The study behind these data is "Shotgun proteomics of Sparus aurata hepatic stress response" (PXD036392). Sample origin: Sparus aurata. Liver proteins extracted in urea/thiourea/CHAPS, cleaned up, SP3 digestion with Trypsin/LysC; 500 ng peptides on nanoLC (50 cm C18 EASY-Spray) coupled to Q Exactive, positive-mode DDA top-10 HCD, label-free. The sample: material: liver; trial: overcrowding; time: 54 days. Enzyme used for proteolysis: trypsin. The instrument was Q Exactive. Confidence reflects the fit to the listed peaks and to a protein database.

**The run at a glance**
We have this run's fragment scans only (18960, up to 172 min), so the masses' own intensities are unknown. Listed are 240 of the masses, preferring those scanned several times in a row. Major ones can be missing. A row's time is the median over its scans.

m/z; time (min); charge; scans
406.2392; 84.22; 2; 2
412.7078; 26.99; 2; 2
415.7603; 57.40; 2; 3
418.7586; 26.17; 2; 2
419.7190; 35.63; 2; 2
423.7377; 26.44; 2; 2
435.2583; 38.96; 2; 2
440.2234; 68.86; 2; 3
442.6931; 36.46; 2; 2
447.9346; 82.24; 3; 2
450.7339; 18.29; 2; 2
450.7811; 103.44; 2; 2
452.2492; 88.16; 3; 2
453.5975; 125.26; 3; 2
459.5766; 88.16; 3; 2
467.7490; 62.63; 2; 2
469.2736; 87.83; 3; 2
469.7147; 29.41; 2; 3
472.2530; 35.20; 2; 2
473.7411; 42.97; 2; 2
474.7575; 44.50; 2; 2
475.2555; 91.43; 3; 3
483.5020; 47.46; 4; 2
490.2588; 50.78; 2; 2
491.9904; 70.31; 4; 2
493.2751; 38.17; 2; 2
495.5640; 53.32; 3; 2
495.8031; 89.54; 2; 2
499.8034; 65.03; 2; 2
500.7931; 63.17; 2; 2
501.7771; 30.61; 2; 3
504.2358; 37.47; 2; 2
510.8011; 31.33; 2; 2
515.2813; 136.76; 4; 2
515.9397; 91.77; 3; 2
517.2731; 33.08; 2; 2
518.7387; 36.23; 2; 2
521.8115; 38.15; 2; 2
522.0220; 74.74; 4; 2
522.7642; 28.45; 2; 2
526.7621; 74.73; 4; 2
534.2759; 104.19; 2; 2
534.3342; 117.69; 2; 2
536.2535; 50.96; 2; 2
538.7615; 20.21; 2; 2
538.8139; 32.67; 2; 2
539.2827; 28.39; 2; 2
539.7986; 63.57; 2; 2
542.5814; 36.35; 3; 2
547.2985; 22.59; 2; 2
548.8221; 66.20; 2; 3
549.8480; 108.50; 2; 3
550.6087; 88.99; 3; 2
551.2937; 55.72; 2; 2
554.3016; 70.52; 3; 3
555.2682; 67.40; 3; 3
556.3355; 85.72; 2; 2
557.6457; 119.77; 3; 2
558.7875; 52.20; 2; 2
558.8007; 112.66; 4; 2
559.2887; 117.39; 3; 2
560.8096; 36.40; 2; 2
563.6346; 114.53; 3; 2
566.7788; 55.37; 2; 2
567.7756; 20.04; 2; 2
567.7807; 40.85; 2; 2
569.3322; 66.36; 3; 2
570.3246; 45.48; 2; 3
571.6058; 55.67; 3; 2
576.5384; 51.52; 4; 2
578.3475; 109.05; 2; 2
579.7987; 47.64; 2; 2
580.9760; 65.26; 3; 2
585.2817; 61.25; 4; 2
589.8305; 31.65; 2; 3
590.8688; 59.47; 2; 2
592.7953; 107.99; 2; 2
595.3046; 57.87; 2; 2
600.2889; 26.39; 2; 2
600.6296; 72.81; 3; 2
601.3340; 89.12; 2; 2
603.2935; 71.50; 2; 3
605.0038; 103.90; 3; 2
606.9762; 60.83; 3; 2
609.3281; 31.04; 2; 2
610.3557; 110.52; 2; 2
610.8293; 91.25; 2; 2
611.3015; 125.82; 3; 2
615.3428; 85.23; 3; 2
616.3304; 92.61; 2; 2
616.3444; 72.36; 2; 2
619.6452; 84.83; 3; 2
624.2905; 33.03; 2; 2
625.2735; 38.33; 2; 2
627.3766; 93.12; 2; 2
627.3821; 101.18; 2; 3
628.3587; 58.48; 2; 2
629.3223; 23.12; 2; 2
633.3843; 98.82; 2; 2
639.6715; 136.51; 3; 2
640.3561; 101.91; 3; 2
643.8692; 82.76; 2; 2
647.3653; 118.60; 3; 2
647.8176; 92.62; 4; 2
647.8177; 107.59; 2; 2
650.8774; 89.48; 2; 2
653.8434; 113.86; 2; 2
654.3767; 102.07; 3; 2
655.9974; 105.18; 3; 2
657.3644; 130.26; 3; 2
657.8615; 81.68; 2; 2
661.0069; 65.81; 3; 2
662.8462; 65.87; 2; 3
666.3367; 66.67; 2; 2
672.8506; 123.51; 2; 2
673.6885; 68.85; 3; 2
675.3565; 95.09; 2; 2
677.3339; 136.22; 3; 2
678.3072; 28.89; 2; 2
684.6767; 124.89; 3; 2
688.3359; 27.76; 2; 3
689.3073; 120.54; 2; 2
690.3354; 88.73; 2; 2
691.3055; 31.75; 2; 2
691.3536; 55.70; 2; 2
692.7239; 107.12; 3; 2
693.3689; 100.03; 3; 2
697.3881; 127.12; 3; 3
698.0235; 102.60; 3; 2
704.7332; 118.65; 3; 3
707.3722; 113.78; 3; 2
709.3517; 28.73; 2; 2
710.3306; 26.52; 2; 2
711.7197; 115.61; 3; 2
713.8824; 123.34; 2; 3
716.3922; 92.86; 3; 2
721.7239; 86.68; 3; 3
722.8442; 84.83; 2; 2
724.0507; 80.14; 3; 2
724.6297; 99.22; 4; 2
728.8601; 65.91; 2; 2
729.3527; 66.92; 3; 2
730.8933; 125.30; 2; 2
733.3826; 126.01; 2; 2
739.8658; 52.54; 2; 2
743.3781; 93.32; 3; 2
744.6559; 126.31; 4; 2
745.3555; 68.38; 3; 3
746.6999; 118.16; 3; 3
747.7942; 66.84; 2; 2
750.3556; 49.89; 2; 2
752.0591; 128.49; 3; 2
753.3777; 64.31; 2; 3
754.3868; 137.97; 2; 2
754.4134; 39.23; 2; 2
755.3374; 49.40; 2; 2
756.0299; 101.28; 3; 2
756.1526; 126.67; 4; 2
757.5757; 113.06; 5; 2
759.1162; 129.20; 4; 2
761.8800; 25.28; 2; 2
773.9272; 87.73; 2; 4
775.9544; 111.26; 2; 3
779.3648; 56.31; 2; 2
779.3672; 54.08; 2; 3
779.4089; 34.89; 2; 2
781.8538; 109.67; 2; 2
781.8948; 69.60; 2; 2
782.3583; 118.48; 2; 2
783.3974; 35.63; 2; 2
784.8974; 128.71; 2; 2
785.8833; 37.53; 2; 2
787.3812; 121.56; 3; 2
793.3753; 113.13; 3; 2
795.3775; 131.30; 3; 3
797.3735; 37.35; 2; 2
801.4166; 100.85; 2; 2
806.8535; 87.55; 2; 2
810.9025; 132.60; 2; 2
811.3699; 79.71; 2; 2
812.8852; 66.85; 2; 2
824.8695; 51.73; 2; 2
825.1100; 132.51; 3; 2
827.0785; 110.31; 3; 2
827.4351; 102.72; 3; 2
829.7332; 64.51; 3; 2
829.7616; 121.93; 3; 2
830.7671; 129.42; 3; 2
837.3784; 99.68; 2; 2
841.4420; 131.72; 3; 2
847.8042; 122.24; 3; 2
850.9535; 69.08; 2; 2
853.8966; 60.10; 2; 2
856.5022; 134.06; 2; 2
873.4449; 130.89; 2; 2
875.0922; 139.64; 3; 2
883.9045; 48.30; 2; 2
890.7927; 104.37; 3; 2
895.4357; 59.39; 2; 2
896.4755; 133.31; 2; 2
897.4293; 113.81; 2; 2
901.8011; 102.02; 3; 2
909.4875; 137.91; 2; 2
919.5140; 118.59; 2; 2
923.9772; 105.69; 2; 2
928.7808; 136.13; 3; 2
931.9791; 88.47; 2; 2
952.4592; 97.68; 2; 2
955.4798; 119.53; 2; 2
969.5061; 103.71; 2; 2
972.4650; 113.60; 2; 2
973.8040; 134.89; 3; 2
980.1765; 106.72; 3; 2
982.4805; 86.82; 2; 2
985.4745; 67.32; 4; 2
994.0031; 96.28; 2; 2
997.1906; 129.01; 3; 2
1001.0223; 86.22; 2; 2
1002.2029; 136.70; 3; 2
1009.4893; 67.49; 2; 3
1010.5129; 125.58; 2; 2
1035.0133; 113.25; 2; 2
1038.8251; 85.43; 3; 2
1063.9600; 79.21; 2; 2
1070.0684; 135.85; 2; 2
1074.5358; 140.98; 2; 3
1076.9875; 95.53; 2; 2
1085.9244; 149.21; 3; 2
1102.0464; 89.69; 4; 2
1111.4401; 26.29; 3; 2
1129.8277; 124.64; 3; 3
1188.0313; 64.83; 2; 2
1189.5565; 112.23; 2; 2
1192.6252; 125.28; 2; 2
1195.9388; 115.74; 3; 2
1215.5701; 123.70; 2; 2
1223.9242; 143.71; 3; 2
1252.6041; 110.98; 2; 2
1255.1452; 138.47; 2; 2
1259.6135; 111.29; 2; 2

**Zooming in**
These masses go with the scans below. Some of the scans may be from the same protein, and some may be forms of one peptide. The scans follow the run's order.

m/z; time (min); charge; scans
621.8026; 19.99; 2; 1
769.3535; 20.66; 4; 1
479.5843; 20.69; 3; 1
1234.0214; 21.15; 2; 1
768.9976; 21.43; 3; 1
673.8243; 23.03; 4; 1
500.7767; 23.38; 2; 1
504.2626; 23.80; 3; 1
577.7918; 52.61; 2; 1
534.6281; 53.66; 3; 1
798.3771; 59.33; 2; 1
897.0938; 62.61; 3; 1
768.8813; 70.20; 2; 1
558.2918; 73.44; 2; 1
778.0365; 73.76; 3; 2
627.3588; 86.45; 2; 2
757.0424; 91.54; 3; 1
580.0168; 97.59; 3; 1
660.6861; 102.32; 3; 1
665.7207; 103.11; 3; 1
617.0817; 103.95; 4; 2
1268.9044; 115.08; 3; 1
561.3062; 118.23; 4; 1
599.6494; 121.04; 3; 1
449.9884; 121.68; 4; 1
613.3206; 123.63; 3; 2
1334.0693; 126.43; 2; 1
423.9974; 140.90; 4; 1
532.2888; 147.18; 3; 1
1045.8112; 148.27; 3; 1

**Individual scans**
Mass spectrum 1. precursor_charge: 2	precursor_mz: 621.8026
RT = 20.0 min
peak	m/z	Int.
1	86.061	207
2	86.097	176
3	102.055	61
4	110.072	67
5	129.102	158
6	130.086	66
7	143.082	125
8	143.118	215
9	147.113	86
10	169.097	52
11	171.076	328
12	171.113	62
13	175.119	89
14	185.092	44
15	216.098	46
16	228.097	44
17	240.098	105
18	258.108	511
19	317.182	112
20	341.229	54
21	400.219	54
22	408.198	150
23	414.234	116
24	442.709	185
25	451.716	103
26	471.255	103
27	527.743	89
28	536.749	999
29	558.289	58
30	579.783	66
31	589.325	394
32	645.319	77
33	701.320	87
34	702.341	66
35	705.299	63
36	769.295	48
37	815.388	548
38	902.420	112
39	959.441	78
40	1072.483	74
Proposed sequence: GLP[Oxidation]GSP[Oxidation]GSSGPP[Oxidation]GK (0.75)
Source protein: Collagen, type I, alpha 2 (COL1A2, A0A671TPX8), if the peptide is right
Annotated peaks: 536.749 [y12++] | 815.388 [y9] | 258.108 [int(P[Oxidation]GS)] | 171.076 [int(P[Oxidation]G)] | 143.118 [a2] | 442.709 [y10-H2O++] | 86.097 [imm. L/I] | 129.102 [y1-H2O] | 408.198 [y9++] | 143.082 [int(P[Oxidation]G-CO)] | 414.234 [y4] | 902.420 [y10] | 317.182 [y3] | 240.098 [int(P[Oxidation]GS-H2O)] | 451.716 [y10++] | 471.255 [y5] | 527.743 [y12-H2O++] | 147.113 [y1] | 959.441 [y11] | 645.319 [y7] | 1072.483 [y12] | 130.086 [y1-NH3] | 702.341 [y8] | 171.113 [b2] | 558.289 [y6]

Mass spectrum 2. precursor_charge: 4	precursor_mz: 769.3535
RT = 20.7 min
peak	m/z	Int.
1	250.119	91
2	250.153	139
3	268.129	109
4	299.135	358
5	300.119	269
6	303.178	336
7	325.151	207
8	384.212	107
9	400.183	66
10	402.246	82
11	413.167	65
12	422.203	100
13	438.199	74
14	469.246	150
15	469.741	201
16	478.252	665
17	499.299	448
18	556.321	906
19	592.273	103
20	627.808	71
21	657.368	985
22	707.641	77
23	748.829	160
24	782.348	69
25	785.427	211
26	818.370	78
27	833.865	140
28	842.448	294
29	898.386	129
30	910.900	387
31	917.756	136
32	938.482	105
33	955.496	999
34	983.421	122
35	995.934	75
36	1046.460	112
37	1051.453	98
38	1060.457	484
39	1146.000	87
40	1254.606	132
Proposed sequence: GPP[Oxidation]GPP[Oxidation]GPP[Oxidation]GSQGHTGHAGEP[Oxidation]GEP[Oxidation]GQTGPVGAR (0.35)
Source protein: Collagen, type I, alpha 2 (COL1A2, A0A671TPX8), if the peptide is right
Annotated peaks: 955.496 [y10] | 657.368 [y7] | 556.321 [y6] | 478.252 [y10++] | 1060.457 [b23++] | 499.299 [y5] | 910.900 [b20++] | 299.135 [int(P[Oxidation]GQ)] | 303.178 [y3] | 842.448 [y9] | 300.119 [int(GEP[Oxidation])] | 785.427 [y8] | 325.151 [b4] | 469.741 [y10-NH3++] | 469.246 [y10-H2O++] | 250.153 [y5++] | 1254.606 [y13] | 268.129 [b3] | 384.212 [y8-H2O++] | 592.273 [b7] | 422.203 [b5] | 1051.453 [b23-H2O++] | 250.119 [b3-H2O] | 402.246 [y4] | 995.934 [b22++] | 438.199 [int(P[Oxidation]GPP[Oxidation]G)] | 627.808 [y13++] | 782.348 [b17++] | 400.183 [int(P[Oxidation]GQT)] | 413.167 [int(P[Oxidation]GEP[Oxidation])]

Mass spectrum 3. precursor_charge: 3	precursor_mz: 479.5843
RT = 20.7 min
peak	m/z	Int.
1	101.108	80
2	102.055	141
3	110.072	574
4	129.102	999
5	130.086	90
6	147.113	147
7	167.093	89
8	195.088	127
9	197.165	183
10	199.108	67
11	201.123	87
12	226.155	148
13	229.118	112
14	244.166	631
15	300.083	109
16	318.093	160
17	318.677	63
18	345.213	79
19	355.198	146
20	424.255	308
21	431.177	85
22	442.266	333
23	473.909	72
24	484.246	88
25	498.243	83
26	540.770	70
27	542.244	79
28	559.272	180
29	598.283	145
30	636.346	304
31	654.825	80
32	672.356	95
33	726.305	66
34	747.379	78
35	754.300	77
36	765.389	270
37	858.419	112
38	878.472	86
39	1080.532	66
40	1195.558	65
Proposed sequence: KIDSDLEGHPTPK (0.99)
Source protein: Transketolase (TKTL2, A0A671USA3)
Annotated peaks: 129.102 [y1-H2O] | 244.166 [y2] | 110.072 [imm. H] | 442.266 [y4] | 424.255 [y4-H2O] | 636.346 [y6] | 765.389 [y7] | 559.272 [b5] | 318.093 [int(DSD)] | 226.155 [y2-H2O] | 147.113 [y1] | 598.283 [y11++] | 102.055 [imm. E] | 195.088 [int(GH)] | 858.419 [b8] | 229.118 [int(ID)] | 300.083 [int(DSD-H2O)] | 672.356 [b6] | 130.086 [y1-NH3] | 167.093 [int(GH-CO)] | 201.123 [int(ID-CO)] | 878.472 [y8] | 431.177 [int(IDSD)] | 498.243 [b9++] | 654.825 [y12++] | 101.108 [a1] | 345.213 [y3] | 542.244 [b5-NH3] | 747.379 [y7-H2O] | 473.909 [precursor-NH3+++] | 540.770 [y10++] | 199.108 [int(PT)] | 1080.532 [y10] | 1195.558 [y11] | 318.677 [y6++]

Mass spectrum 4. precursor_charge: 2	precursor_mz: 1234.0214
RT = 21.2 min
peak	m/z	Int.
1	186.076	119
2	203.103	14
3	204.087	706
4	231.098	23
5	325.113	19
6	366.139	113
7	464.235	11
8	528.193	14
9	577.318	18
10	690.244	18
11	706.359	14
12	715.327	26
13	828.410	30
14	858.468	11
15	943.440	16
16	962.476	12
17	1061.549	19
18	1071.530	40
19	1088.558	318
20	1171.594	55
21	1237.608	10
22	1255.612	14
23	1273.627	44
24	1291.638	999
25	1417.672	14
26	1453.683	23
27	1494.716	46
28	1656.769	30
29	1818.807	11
Proposed sequence: TEVQQELN[Glycan:HexNAc2Hex6]K (0.90)
Source protein: Hexose-6-phosphate dehydrogenase/glucose 1-dehydrogenase (H6PD, A0A671WC99)
Annotated peaks: 1291.638 [Y1] | 204.087 [oxonium HexNAc] | 1088.558 [Y0] | 186.076 [oxonium HexNAc-H2O] | 366.139 [oxonium HexHexNAc] | 1494.716 [Y2] | 1656.769 [Y3] | 828.410 [b7] | 715.327 [b6] | 231.098 [b2] | 203.103 [a2] | 528.193 [oxonium Hex2HexNAc] | 1818.807 [Y4] | 858.468 [y7]

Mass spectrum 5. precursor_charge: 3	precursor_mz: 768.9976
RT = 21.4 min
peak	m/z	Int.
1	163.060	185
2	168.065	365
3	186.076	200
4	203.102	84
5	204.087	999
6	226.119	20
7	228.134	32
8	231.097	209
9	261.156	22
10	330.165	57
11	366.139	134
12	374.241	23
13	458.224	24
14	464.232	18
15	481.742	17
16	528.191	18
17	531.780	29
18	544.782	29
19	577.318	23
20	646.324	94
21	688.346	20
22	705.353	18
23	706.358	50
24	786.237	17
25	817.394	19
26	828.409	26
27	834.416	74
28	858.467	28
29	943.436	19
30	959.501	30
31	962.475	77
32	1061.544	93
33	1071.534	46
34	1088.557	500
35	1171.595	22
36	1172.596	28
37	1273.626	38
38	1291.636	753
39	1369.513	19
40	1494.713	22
Proposed sequence: TEVQQELN[Glycan:HexNAc2Hex5]K (0.90)
Source protein: Hexose-6-phosphate dehydrogenase/glucose 1-dehydrogenase (H6PD, A0A671WC99)
Annotated peaks: 204.087 [oxonium HexNAc] | 1291.636 [Y1] | 1088.557 [Y0] | 168.065 [oxonium HexNAc-2H2O] | 231.097 [b2] | 186.076 [oxonium HexNAc-H2O] | 366.139 [oxonium HexHexNAc] | 646.324 [Y1++] | 203.102 [a2] | 330.165 [b3] | 228.134 [int(VQ)] | 544.782 [Y0++] | 858.467 [y7] | 828.409 [b7] | 458.224 [b4] | 374.241 [y3] | 261.156 [y2] | 1494.713 [Y2] | 528.191 [oxonium Hex2HexNAc]

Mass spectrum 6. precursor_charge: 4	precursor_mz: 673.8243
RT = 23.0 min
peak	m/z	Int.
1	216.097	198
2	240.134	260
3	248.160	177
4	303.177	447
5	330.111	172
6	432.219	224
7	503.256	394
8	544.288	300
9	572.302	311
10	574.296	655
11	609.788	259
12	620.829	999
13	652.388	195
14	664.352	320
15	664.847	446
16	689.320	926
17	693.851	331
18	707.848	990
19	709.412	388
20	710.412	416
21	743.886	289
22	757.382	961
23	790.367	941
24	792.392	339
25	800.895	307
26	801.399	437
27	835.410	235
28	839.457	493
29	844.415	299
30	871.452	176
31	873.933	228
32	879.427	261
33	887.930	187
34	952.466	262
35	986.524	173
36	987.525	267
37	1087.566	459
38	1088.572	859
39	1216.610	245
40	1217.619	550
Proposed sequence: RGETTEETSRAPVVSSSQTDAAEQR (0.99)
Source protein: Organic cation transporter-like protein 2 (slc22a18, A0A671VMA1)
Annotated peaks: 707.848 [b13++] | 757.382 [b14++] | 790.367 [y7] | 689.320 [y6] | 574.296 [y5] | 303.177 [y2] | 801.399 [b15++ 13C] | 503.256 [y4] | 792.392 [b15-NH3++] | 800.895 [b15++] | 844.415 [b16++] | 609.788 [b11++] | 835.410 [b16-H2O++] | 432.219 [y3] | 216.097 [int(SQ)] | 887.930 [b17++]

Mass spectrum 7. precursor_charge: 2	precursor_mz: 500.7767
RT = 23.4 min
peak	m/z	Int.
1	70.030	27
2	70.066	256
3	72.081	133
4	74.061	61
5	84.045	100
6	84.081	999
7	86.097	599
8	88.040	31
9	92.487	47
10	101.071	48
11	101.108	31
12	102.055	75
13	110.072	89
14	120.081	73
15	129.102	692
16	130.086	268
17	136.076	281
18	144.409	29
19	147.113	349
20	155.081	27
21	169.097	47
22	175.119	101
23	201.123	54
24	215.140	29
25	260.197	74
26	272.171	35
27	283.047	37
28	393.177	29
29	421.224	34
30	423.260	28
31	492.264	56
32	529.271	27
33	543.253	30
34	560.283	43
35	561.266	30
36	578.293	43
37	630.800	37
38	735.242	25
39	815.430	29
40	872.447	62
Proposed sequence: KGYQTYIK (0.99)
Source protein: Translationally-controlled tumor protein homolog (TPT1, A0A671WRH3)
Annotated peaks: 84.081 [imm. K-NH3] | 129.102 [y1-H2O] | 86.097 [imm. L/I] | 147.113 [y1] | 136.076 [imm. Y] | 130.086 [y1-NH3] | 84.045 [imm. Q-NH3] | 260.197 [y2] | 872.447 [y7] | 74.061 [imm. T] | 492.264 [precursor-NH3++] | 101.071 [imm. Q] | 169.097 [b2-NH3] | 578.293 [b5] | 560.283 [b5-H2O] | 101.108 [a1] | 561.266 [b5-NH3] | 393.177 [int(YQT)] | 815.430 [y6] | 423.260 [y3]

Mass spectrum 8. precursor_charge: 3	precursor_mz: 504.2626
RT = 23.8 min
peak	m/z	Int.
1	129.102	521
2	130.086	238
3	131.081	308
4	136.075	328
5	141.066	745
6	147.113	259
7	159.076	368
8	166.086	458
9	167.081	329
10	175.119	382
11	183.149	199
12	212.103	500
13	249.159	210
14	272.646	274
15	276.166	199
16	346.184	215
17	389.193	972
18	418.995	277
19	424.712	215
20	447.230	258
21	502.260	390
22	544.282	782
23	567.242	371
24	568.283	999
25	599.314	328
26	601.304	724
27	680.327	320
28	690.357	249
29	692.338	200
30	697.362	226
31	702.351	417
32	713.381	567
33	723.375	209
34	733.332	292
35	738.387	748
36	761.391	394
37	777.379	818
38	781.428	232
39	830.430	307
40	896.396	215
Proposed sequence: RGPAGELGATGPTGNR (0.99)
Source protein: Collagen, type I, alpha 2 (COL1A2, A0A671TPX8)
Annotated peaks: 568.283 [b6] | 544.282 [y5] | 738.387 [b8] | 601.304 [y6] | 702.351 [y7] | 175.119 [y1] | 272.646 [y5++] | 447.230 [y4] | 346.184 [y3]

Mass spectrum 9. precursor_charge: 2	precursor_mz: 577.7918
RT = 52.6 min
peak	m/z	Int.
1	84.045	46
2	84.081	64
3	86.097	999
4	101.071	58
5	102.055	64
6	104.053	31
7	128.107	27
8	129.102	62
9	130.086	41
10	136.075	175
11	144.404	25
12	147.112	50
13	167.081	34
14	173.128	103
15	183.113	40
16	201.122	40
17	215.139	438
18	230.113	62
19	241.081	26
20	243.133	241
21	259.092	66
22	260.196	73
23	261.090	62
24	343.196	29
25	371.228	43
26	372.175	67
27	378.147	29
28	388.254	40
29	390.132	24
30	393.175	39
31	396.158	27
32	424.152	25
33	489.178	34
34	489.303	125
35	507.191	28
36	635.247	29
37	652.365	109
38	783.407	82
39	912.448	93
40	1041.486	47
Proposed sequence: IEEMYTQIK (0.99)
Source protein: Apolipoprotein A-I (apoa1, O42175)
Annotated peaks: 86.097 [imm. L/I] | 215.139 [a2] | 243.133 [b2] | 136.075 [imm. Y] | 489.303 [y4] | 652.365 [y5] | 912.448 [y7] | 783.407 [y6] | 260.196 [y2] | 372.175 [b3] | 259.092 [int(EE)] | 84.081 [imm. K-NH3] | 102.055 [imm. E] | 230.113 [int(TQ)] | 261.090 [int(EM)] | 129.102 [y1-H2O] | 101.071 [imm. Q] | 147.112 [y1] | 1041.486 [y8] | 84.045 [imm. E-H2O] | 371.228 [y3-NH3] | 130.086 [y1-NH3] | 388.254 [y3] | 393.175 [int(YTQ)] | 104.053 [imm. M] | 343.196 [int(TQI)] | 378.147 [int(MYT-H2O)] | 396.158 [int(MYT)] | 241.081 [int(EE-H2O)] | 424.152 [int(EMY)] | 390.132 [int(EEM)]

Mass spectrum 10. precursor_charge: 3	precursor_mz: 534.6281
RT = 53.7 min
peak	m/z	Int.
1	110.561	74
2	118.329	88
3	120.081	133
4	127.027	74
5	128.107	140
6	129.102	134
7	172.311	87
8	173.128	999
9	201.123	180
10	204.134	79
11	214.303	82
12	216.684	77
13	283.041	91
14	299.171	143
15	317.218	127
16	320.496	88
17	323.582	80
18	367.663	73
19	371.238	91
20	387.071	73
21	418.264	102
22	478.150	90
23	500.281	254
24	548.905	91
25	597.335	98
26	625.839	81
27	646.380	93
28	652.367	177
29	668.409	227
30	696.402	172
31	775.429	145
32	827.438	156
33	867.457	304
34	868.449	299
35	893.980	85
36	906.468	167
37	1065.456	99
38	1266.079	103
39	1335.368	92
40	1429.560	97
Proposed sequence: TRLEPVMEELRTK (0.99)
Source protein: Apolipoprotein A-I (apoa1, O42175)
Annotated peaks: 500.281 [b4] | 668.409 [a6] | 696.402 [b6] | 906.468 [y7] | 827.438 [b7] | 775.429 [y6] | 299.171 [b5++] | 129.102 [y1-H2O] | 597.335 [b5] | 646.380 [y5] | 371.238 [b3]

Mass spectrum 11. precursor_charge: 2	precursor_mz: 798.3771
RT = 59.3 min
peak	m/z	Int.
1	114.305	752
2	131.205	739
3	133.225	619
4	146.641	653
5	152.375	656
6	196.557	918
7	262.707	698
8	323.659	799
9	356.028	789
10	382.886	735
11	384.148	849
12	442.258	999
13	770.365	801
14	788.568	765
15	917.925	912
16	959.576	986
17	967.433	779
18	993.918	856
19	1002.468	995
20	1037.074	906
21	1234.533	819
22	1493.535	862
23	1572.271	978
Proposed sequence: [Gln->pyro-Glu]-QSQGPLSEHTNWTK (0.60)
Source protein: Starch-binding domain-containing protein 1 (stbd1, A0A671W389), if the peptide is right
Annotated peaks: 1002.468 [y8] | 384.148 [b4]

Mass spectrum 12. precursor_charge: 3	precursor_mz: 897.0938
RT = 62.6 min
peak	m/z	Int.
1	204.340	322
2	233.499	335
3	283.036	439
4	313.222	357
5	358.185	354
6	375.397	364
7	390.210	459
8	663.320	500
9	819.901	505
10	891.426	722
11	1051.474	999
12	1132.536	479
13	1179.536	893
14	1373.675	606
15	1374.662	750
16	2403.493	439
Proposed sequence: NSRQPYAVSELAGHQTSAESWGTGR (0.90)
Source protein: Ribosomal protein L4 (RPL4, A0A671VF19)
Annotated peaks: 1051.474 [y10] | 1179.536 [y11] | 1373.675 [b13] | 819.901 [b15++] | 663.320 [y6] | 1132.536 [b10] | 390.210 [y4] | 358.185 [b3]

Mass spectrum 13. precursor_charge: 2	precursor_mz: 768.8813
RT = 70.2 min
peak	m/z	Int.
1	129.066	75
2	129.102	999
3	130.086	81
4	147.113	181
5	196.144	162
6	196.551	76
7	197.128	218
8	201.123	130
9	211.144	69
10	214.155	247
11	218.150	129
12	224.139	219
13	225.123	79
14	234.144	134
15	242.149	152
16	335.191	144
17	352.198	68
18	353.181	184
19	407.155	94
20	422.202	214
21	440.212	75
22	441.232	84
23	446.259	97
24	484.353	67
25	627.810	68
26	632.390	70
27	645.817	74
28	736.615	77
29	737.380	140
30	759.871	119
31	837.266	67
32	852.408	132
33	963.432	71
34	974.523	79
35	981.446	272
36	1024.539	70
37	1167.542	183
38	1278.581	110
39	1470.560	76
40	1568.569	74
Proposed sequence: QLQSVEDYQDLAK (0.99)
Source protein: Hexose-6-phosphate dehydrogenase/glucose 1-dehydrogenase (H6PD, A0A671WC99)
Annotated peaks: 129.102 [y1-H2O] | 981.446 [y8] | 214.155 [a2] | 224.139 [b2-H2O] | 353.181 [b3-NH3] | 1167.542 [y10] | 147.113 [y1] | 242.149 [b2] | 737.380 [y6] | 852.408 [y7] | 201.123 [y2-NH3] | 218.150 [y2] | 759.871 [precursor-H2O++] | 1278.581 [y11-NH3] | 446.259 [y4] | 407.155 [int(DYQ)] | 130.086 [y1-NH3] | 225.123 [b2-NH3] | 440.212 [b4-NH3] | 963.432 [b8] | 352.198 [b3-H2O]

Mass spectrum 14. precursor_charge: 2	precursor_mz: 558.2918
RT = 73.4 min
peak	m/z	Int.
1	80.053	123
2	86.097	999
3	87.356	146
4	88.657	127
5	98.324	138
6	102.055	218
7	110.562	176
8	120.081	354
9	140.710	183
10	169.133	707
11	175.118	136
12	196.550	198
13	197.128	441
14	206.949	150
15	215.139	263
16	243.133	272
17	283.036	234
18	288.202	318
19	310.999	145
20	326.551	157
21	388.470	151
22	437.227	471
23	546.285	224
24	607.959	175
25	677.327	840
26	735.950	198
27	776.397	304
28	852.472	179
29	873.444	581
Proposed sequence: LEPVMEELR (0.99)
Source protein: Apolipoprotein A-I (apoa1, O42175)
Annotated peaks: 86.097 [imm. L/I] | 677.327 [y5] | 169.133 [int(PV-CO)] | 873.444 [y7] | 437.227 [y7++] | 197.128 [int(PV)] | 288.202 [y2] | 776.397 [y6] | 243.133 [b2] | 215.139 [a2] | 546.285 [y4] | 102.055 [imm. E] | 175.118 [y1]

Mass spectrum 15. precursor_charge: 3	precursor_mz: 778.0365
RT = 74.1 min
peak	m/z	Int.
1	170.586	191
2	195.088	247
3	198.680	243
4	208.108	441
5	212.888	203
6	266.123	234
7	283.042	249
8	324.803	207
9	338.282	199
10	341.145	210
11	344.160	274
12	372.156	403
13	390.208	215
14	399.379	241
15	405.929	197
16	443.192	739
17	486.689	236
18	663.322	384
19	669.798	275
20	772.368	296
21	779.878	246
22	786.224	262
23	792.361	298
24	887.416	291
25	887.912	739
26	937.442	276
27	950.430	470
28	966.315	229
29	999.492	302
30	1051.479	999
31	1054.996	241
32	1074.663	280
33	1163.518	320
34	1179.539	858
Compared with scan 12, the neutral mass is about 357.17 Da lighter. Recurring here: scan 12's y4, y6, y10 and y11.
Proposed sequence: QPYAVSELAGHQTSAESWGTGR (0.90)
Source protein: Ribosomal protein L4 (RPL4, A0A671VF19)
Annotated peaks: 1051.479 [y10] | 1179.539 [y11] | 443.192 [b4-NH3] | 950.430 [y9] | 208.108 [b2-H2O] | 372.156 [b3-NH3] | 663.322 [y6] | 792.361 [y7] | 772.368 [precursor-NH3+++] | 887.416 [y17++] | 195.088 [int(GH)] | 266.123 [int(HQ)] | 390.208 [y4]

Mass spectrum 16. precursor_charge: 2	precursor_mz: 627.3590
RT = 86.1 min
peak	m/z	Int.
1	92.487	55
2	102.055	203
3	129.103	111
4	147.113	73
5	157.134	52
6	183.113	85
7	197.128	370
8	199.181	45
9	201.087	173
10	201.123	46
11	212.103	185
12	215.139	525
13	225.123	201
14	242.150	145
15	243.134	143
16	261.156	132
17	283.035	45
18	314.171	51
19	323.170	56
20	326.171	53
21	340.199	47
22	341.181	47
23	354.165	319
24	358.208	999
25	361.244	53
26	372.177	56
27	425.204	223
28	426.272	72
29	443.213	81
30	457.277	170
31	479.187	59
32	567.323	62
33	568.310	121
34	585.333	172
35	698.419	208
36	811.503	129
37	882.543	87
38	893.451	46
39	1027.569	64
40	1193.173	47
Proposed sequence: ELEALIQVPNK (0.99)
Source protein: Transketolase (TKTL2, A0A671USA3)
Annotated peaks: 358.208 [y3] | 215.139 [a2] | 197.128 [int(VP)] | 354.165 [b3-H2O] | 425.204 [b4-H2O] | 698.419 [y6] | 102.055 [a1] | 225.123 [b2-H2O] | 212.103 [int(PN)] | 201.087 [int(EA)] | 585.333 [y5] | 457.277 [y4] | 242.150 [int(IQ)] | 243.134 [b2] | 261.156 [y2] | 811.503 [y7] | 568.310 [y5-NH3] | 129.103 [y1-H2O] | 882.543 [y8] | 443.213 [b4] | 147.113 [y1] | 426.272 [int(ALIQ)] | 372.177 [b3] | 314.171 [int(LEA)] | 340.199 [y3-H2O] | 341.181 [y3-NH3]

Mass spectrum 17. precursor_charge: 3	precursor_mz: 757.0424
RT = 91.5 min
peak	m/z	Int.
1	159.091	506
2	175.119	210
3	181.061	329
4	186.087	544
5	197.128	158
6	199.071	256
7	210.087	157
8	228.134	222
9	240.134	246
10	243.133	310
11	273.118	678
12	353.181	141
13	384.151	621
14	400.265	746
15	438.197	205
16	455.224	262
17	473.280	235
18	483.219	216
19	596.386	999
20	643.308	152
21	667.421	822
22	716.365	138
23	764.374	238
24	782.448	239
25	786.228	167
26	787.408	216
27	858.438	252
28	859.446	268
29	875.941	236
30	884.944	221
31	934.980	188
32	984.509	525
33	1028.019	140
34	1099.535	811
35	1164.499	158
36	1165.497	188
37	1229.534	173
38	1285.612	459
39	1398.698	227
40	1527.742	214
Proposed sequence: not identified

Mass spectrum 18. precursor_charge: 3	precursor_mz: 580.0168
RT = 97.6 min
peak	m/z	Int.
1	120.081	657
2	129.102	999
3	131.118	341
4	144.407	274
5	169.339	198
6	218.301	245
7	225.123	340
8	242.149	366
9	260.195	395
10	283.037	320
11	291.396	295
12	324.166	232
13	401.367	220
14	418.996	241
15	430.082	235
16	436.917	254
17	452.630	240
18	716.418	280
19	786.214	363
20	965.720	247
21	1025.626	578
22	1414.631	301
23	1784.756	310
Proposed sequence: IQTELKPVIEVVEIK (0.90)
Source protein: Starch-binding domain-containing protein 1 (stbd1, A0A671W389)
Annotated peaks: 129.102 [y1-H2O] | 1025.626 [y9] | 260.195 [y2] | 242.149 [b2] | 225.123 [b2-NH3] | 716.418 [y6]

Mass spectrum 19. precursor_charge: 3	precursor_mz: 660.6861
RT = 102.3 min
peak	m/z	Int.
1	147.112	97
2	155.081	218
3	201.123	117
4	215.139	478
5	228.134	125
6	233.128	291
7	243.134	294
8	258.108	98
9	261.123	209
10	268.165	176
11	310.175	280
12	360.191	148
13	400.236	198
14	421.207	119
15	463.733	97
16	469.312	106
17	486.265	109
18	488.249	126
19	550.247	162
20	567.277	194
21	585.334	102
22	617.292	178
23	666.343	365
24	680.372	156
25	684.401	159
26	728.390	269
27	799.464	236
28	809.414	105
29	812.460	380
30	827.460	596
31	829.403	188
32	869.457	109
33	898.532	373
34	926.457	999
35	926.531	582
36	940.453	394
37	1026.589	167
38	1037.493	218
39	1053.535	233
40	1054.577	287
Proposed sequence: LESLREVVQPYVQEYK (0.99)
Source protein: Apolipoprotein A-I (apoa1, O42175)
Annotated peaks: 926.457 [y7] | 827.460 [b7] | 926.531 [b8] | 215.139 [a2] | 898.532 [a8] | 666.343 [y5] | 243.134 [b2] | 233.128 [int(PY-CO)] | 1054.577 [b9] | 310.175 [y2] | 728.390 [b6] | 799.464 [a7] | 1037.493 [y8-NH3] | 261.123 [int(PY)] | 567.277 [y4] | 829.403 [y6] | 617.292 [int(PYVQE)] | 1026.589 [a9] | 550.247 [y4-NH3] | 360.191 [int(PYV)] | 488.249 [int(VQPY)] | 228.134 [int(VQ)] | 421.207 [y3-H2O] | 201.123 [int(SL)] | 486.265 [int(ESLR)] | 869.457 [y14++] | 258.108 [int(QE)] | 147.112 [y1] | 463.733 [y7++]

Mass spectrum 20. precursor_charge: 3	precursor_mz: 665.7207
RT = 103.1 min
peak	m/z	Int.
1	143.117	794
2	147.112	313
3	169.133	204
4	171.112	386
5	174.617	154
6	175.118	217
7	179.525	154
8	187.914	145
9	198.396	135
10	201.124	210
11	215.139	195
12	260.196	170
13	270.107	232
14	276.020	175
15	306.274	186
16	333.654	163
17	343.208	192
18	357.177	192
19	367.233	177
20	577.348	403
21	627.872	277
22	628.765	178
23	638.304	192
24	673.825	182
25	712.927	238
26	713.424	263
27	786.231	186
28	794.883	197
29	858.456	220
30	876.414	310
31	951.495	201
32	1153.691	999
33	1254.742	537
Proposed sequence: AVGTELGITPVIIRGEELK (0.90)
Source protein: Aminopeptidase like 1 (NPEPL1, A0A671YI76)
Annotated peaks: 1153.691 [y10] | 143.117 [a2] | 1254.742 [y11] | 577.348 [y10++] | 171.112 [b2] | 147.112 [y1] | 627.872 [y11++] | 713.424 [y13++ 13C] | 712.927 [y13++] | 215.139 [int(IT)] | 260.196 [y2]

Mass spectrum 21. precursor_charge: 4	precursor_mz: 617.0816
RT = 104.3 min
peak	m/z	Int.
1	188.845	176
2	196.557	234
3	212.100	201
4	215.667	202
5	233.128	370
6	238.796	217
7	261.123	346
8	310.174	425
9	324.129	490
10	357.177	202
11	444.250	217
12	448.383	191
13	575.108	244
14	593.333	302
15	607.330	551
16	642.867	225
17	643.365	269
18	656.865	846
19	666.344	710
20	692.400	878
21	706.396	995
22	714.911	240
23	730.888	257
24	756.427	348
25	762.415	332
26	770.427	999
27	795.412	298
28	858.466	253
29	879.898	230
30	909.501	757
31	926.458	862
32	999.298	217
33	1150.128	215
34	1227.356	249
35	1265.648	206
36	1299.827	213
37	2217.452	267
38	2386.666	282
Compared with scan 19, this peptide measures about 485.26 Da heavier. Shared peaks include scan 19's y2, y5 and y7.
Proposed sequence: VTERLESLREVVQPYVQEYK (0.90)
Source protein: Apolipoprotein A-I (apoa1, O42175)
Annotated peaks: 770.427 [b13++] | 706.396 [b12++] | 926.458 [y7] | 656.865 [b11++] | 666.344 [y5] | 607.330 [b10++] | 310.174 [y2] | 357.177 [int(VQE)]

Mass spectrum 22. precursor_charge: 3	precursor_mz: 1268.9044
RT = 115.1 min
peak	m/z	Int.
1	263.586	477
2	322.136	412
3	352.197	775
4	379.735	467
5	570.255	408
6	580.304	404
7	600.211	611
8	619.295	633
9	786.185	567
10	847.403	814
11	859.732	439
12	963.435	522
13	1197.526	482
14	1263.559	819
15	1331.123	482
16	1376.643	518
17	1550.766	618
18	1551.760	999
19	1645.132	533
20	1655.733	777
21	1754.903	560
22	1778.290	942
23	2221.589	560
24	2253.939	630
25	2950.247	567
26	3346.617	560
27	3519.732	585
Proposed sequence: IHTVEAWDGKDGQLPEEEDYDLSDVDLDDDLEK picked at isotope +1 (0.60)
Source protein: Protein disulfide-isomerase A6 (PDIA6, A0A671WDS1), if the peptide is right
Annotated peaks: 1551.760 [b14 13C] | 1263.559 [y11] | 847.403 [y7] | 352.197 [b3] | 619.295 [y5] | 2253.939 [y19] | 1550.766 [b14] | 600.211 [int(PEEED)] | 2950.247 [y26-NH3] | 1376.643 [y12] | 580.304 [b5]

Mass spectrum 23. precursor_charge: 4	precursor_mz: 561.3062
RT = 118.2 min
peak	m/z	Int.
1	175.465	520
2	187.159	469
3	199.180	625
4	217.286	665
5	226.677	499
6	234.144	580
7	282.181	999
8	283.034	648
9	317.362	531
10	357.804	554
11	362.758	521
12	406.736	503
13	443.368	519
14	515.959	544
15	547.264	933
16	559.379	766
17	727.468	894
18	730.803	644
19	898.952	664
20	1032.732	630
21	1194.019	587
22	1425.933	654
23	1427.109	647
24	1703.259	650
Proposed sequence: QIVFHFGHGSLEYPAILVSK (0.60)
Source protein: Hexose-6-phosphate dehydrogenase/glucose 1-dehydrogenase (H6PD, A0A671WC99), if the peptide is right
Annotated peaks: 282.181 [int(PAI)] | 547.264 [b10-NH3++] | 727.468 [y7] | 559.379 [y5] | 898.952 [b16++] | 234.144 [y2]

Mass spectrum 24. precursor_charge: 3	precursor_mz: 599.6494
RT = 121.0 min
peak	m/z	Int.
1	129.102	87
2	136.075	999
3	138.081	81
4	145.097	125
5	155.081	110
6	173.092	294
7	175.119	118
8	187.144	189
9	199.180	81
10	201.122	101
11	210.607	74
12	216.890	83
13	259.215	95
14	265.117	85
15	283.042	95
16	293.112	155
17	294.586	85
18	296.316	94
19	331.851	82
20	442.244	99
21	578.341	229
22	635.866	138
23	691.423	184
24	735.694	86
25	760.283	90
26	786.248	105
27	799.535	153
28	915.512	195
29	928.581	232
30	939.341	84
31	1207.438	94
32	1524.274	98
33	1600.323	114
Proposed sequence: EAYYELISHIFAGRK (0.90)
Source protein: Hexose-6-phosphate dehydrogenase/glucose 1-dehydrogenase (H6PD, A0A671WC99)
Annotated peaks: 136.075 [imm. Y] | 173.092 [a2] | 578.341 [y5] | 915.512 [y8] | 691.423 [y6] | 293.112 [int(YE)] | 635.866 [y11++] | 201.122 [int(IS)] | 129.102 [y1-H2O] | 265.117 [int(YE-CO)]

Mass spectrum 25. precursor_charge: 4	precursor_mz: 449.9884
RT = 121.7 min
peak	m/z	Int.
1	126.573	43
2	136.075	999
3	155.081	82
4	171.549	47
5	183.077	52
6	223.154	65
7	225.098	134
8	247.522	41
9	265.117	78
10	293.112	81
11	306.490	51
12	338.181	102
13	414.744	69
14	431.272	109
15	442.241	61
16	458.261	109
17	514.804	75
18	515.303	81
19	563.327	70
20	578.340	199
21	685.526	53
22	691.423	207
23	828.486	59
Proposed sequence: EAYYELISHIFAGRK (0.90)
Source protein: Hexose-6-phosphate dehydrogenase/glucose 1-dehydrogenase (H6PD, A0A671WC99)
Annotated peaks: 136.075 [imm. Y] | 691.423 [y6] | 578.340 [y5] | 225.098 [int(SH)] | 431.272 [y4] | 458.261 [y8++] | 338.181 [int(ISH)] | 515.303 [y9++ 13C] | 293.112 [int(YE)] | 265.117 [int(YE-CO)] | 514.804 [y9++] | 414.744 [y7++] | 828.486 [y7] | 183.077 [b2-H2O]

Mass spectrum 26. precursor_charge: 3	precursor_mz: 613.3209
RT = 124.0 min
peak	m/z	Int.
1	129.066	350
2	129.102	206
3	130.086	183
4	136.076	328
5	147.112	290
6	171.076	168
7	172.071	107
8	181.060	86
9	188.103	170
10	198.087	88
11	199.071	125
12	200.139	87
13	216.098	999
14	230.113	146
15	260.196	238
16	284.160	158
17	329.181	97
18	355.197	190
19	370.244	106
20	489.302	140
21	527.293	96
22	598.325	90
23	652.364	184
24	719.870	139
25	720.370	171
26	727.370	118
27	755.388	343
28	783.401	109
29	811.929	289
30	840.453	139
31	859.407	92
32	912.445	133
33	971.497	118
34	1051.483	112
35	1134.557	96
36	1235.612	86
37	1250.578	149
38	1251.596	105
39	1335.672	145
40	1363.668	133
Relative to scan 9, the neutral mass is about 683.37 Da heavier. Shared peaks include scan 9's y1, y2, y4, y5, y6 and y7.
Proposed sequence: TNLAQRIEEMYTQIK (0.99)
Source protein: Apolipoprotein A-I (apoa1, O42175)
Annotated peaks: 216.098 [b2] | 755.388 [y12++] | 136.076 [imm. Y] | 147.112 [y1] | 811.929 [y13++] | 260.196 [y2] | 129.102 [y1-H2O] | 652.364 [y5] | 130.086 [y1-NH3] | 720.370 [y11++ 13C] | 188.103 [a2] | 230.113 [int(TQ)] | 489.302 [y4] | 719.870 [y11++] | 912.445 [y7] | 199.071 [b2-NH3] | 783.401 [y6] | 370.244 [y3-H2O] | 329.181 [b3] | 527.293 [int(QRIE)] | 198.087 [b2-H2O]

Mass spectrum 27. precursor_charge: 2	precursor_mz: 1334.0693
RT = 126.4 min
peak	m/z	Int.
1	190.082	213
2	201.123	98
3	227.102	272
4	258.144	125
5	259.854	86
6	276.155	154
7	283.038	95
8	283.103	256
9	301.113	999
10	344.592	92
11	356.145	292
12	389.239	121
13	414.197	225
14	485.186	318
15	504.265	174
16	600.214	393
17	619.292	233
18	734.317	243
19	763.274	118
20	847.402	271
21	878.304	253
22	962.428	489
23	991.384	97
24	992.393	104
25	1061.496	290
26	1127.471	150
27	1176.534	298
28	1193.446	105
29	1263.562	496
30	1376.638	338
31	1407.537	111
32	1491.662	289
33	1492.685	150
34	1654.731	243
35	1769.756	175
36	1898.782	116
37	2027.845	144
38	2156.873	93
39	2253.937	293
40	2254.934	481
Proposed sequence: DGQLPEEEDYDLSDVDLDDDLEK (0.99)
Source protein: Protein disulfide-isomerase A6 (PDIA6, A0A671WDS1)
Annotated peaks: 301.113 [b3] | 1263.562 [y11] | 962.428 [y8] | 2254.934 [y19 13C] | 600.214 [int(PEEED)] | 1376.638 [y12] | 485.186 [int(PEEE)] | 1176.534 [y10] | 2253.937 [y19] | 356.145 [int(PEE)] | 1061.496 [y9] | 1491.662 [y13] | 227.102 [int(PE)] | 847.402 [y7] | 283.103 [b3-H2O] | 734.317 [y6] | 1654.731 [y14] | 619.292 [y5] | 414.197 [b4] | 1769.756 [y15] | 504.265 [y4] | 276.155 [y2] | 1127.471 [y19++] | 2027.845 [y17] | 258.144 [y2-H2O] | 389.239 [y3] | 763.274 [int(PEEEDY)] | 1898.782 [y16] | 201.123 [int(LS)] | 2156.873 [y18]

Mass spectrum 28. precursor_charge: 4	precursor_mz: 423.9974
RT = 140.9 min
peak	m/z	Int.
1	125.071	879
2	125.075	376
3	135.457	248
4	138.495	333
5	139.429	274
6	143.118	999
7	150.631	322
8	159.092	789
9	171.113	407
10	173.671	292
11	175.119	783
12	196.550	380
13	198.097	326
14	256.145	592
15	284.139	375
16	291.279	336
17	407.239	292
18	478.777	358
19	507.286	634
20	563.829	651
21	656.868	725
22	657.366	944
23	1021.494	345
Proposed sequence: GLIPWLGHVLEFRR (0.90)
Source protein: Cytochrome P450 family 8 subfamily B member 1, tandem duplicate 3 (CYP8B1, A0A671Y8T3)
Annotated peaks: 143.118 [a2] | 657.366 [y10++ 13C] | 159.092 [imm. W] | 175.119 [y1] | 656.868 [y10++] | 563.829 [y9++] | 507.286 [y8++] | 256.145 [int(PW-CO)] | 171.113 [b2] | 284.139 [int(PW)] | 478.777 [y7++] | 407.239 [int(LGHV)]

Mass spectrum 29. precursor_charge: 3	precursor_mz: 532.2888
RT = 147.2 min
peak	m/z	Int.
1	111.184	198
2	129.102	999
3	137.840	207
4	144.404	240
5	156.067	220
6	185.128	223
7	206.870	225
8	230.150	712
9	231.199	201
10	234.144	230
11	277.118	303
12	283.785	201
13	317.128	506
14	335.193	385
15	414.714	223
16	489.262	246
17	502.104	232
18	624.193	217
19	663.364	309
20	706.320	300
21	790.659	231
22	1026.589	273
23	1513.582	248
Proposed sequence: MNAIFEIIAASVTKS (0.90)
Source protein: Apolipoprotein A-I (apoa1, O42175)
Annotated peaks: 317.128 [b3] | 335.193 [y3] | 663.364 [y7] | 706.320 [b6] | 234.144 [y2]

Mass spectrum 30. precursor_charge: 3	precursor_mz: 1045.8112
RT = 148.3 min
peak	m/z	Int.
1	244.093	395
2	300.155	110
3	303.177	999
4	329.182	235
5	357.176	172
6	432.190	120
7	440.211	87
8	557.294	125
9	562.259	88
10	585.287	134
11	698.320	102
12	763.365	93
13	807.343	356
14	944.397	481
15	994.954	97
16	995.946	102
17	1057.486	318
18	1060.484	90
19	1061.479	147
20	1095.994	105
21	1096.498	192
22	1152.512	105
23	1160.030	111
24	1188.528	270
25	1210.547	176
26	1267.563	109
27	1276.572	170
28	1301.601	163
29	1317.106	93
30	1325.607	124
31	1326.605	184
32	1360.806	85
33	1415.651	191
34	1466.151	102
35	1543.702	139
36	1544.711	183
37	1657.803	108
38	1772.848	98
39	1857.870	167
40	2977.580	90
Proposed sequence: GEGLEVMTQAMMSNLQNLMLHNMGSDQR (0.99)
Source protein: Cytochrome P450 family 8 subfamily B member 1, tandem duplicate 3 (CYP8B1, A0A671Y8T3)
Annotated peaks: 303.177 [y2] | 944.397 [y8] | 244.093 [b3] | 807.343 [y7] | 1057.486 [y9] | 1188.528 [y10] | 329.182 [a4] | 1096.498 [y19++ 13C] | 1415.651 [y12] | 1544.711 [y13 13C] | 1210.547 [y21++] | 357.176 [b4] | 1857.870 [y16] | 1301.601 [y11] | 1543.702 [y13] | 585.287 [b6] | 557.294 [a6] | 1325.607 [y23++] | 432.190 [int(MTQA)] | 1160.030 [y20++] | 300.155 [int(EGL)] | 1267.563 [y22-NH3++] | 1095.994 [y19++] | 698.320 [b7-H2O] | 994.954 [y17++] | 763.365 [y13-H2O++] | 1317.106 [y23-NH3++] | 1060.484 [y18++] | 562.259 [y5]

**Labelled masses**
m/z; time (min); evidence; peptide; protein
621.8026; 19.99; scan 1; GLP[Oxidation]GSP[Oxidation]GSSGPP[Oxidation]GK (uncertain); COL1A2, if the peptide is right
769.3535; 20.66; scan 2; GPP[Oxidation]GPP[Oxidation]GPP[Oxidation]GSQGHTGHAGEP[Oxidation]GEP[Oxidation]GQTGPVGAR (only a guess); COL1A2, if the peptide is right
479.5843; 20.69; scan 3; KIDSDLEGHPTPK; TKTL2
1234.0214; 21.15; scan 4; TEVQQELN[Glycan:HexNAc2Hex6]K; H6PD
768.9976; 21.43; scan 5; TEVQQELN[Glycan:HexNAc2Hex5]K; H6PD
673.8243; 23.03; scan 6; RGETTEETSRAPVVSSSQTDAAEQR; slc22a18
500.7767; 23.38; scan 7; KGYQTYIK; TPT1
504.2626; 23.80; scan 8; RGPAGELGATGPTGNR; COL1A2
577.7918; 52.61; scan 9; IEEMYTQIK; apoa1
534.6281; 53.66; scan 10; TRLEPVMEELRTK; apoa1
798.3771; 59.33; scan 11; [Gln->pyro-Glu]-QSQGPLSEHTNWTK (uncertain); stbd1, if the peptide is right
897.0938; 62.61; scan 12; NSRQPYAVSELAGHQTSAESWGTGR; RPL4
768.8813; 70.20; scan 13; QLQSVEDYQDLAK; H6PD
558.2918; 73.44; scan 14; LEPVMEELR; apoa1
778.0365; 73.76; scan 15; QPYAVSELAGHQTSAESWGTGR; RPL4
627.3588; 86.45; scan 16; ELEALIQVPNK; TKTL2
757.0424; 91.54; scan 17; no label; -
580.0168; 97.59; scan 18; IQTELKPVIEVVEIK; stbd1
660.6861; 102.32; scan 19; LESLREVVQPYVQEYK; apoa1
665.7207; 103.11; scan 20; AVGTELGITPVIIRGEELK; NPEPL1
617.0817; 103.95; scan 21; VTERLESLREVVQPYVQEYK; apoa1
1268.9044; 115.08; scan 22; IHTVEAWDGKDGQLPEEEDYDLSDVDLDDDLEK picked at isotope +1 (uncertain); PDIA6, if the peptide is right
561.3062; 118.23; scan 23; QIVFHFGHGSLEYPAILVSK (uncertain); H6PD, if the peptide is right
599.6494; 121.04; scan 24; EAYYELISHIFAGRK; H6PD
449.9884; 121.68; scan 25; EAYYELISHIFAGRK; H6PD
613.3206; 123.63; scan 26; TNLAQRIEEMYTQIK; apoa1
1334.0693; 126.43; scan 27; DGQLPEEEDYDLSDVDLDDDLEK; PDIA6
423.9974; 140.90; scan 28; GLIPWLGHVLEFRR; CYP8B1
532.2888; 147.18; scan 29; MNAIFEIIAASVTKS; apoa1
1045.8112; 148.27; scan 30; GEGLEVMTQAMMSNLQNLMLHNMGSDQR; CYP8B1

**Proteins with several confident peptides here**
- Scans 3 and 16: 2 peptides of Transketolase (TKTL2, A0A671USA3). These scans cover residues 107-119 and 281-291 of its 632 residues.
- Scans 4, 5, 13, 24 and 25: 3 peptides of Hexose-6-phosphate dehydrogenase/glucose 1-dehydrogenase (H6PD, A0A671WC99). These scans cover residues 115-127, 323-331 and 457-471 of its 786 residues. Scan 23 may belong here too.
- Scans 9, 10, 14, 19, 21, 26 and 29: 7 peptides of Apolipoprotein A-I (apoa1, O42175). These scans cover residues 64-78, 159-171, 194-213 and 246-260 of its 260 residues.
- Scans 12 and 15: 2 peptides of Ribosomal protein L4 (RPL4, A0A671VF19). These scans cover residues 47-71 of its 376 residues.
- Scans 28 and 30: 2 peptides of Cytochrome P450 family 8 subfamily B member 1, tandem duplicate 3 (CYP8B1, A0A671Y8T3). These scans cover residues 38-51 and 133-160 of its 509 residues.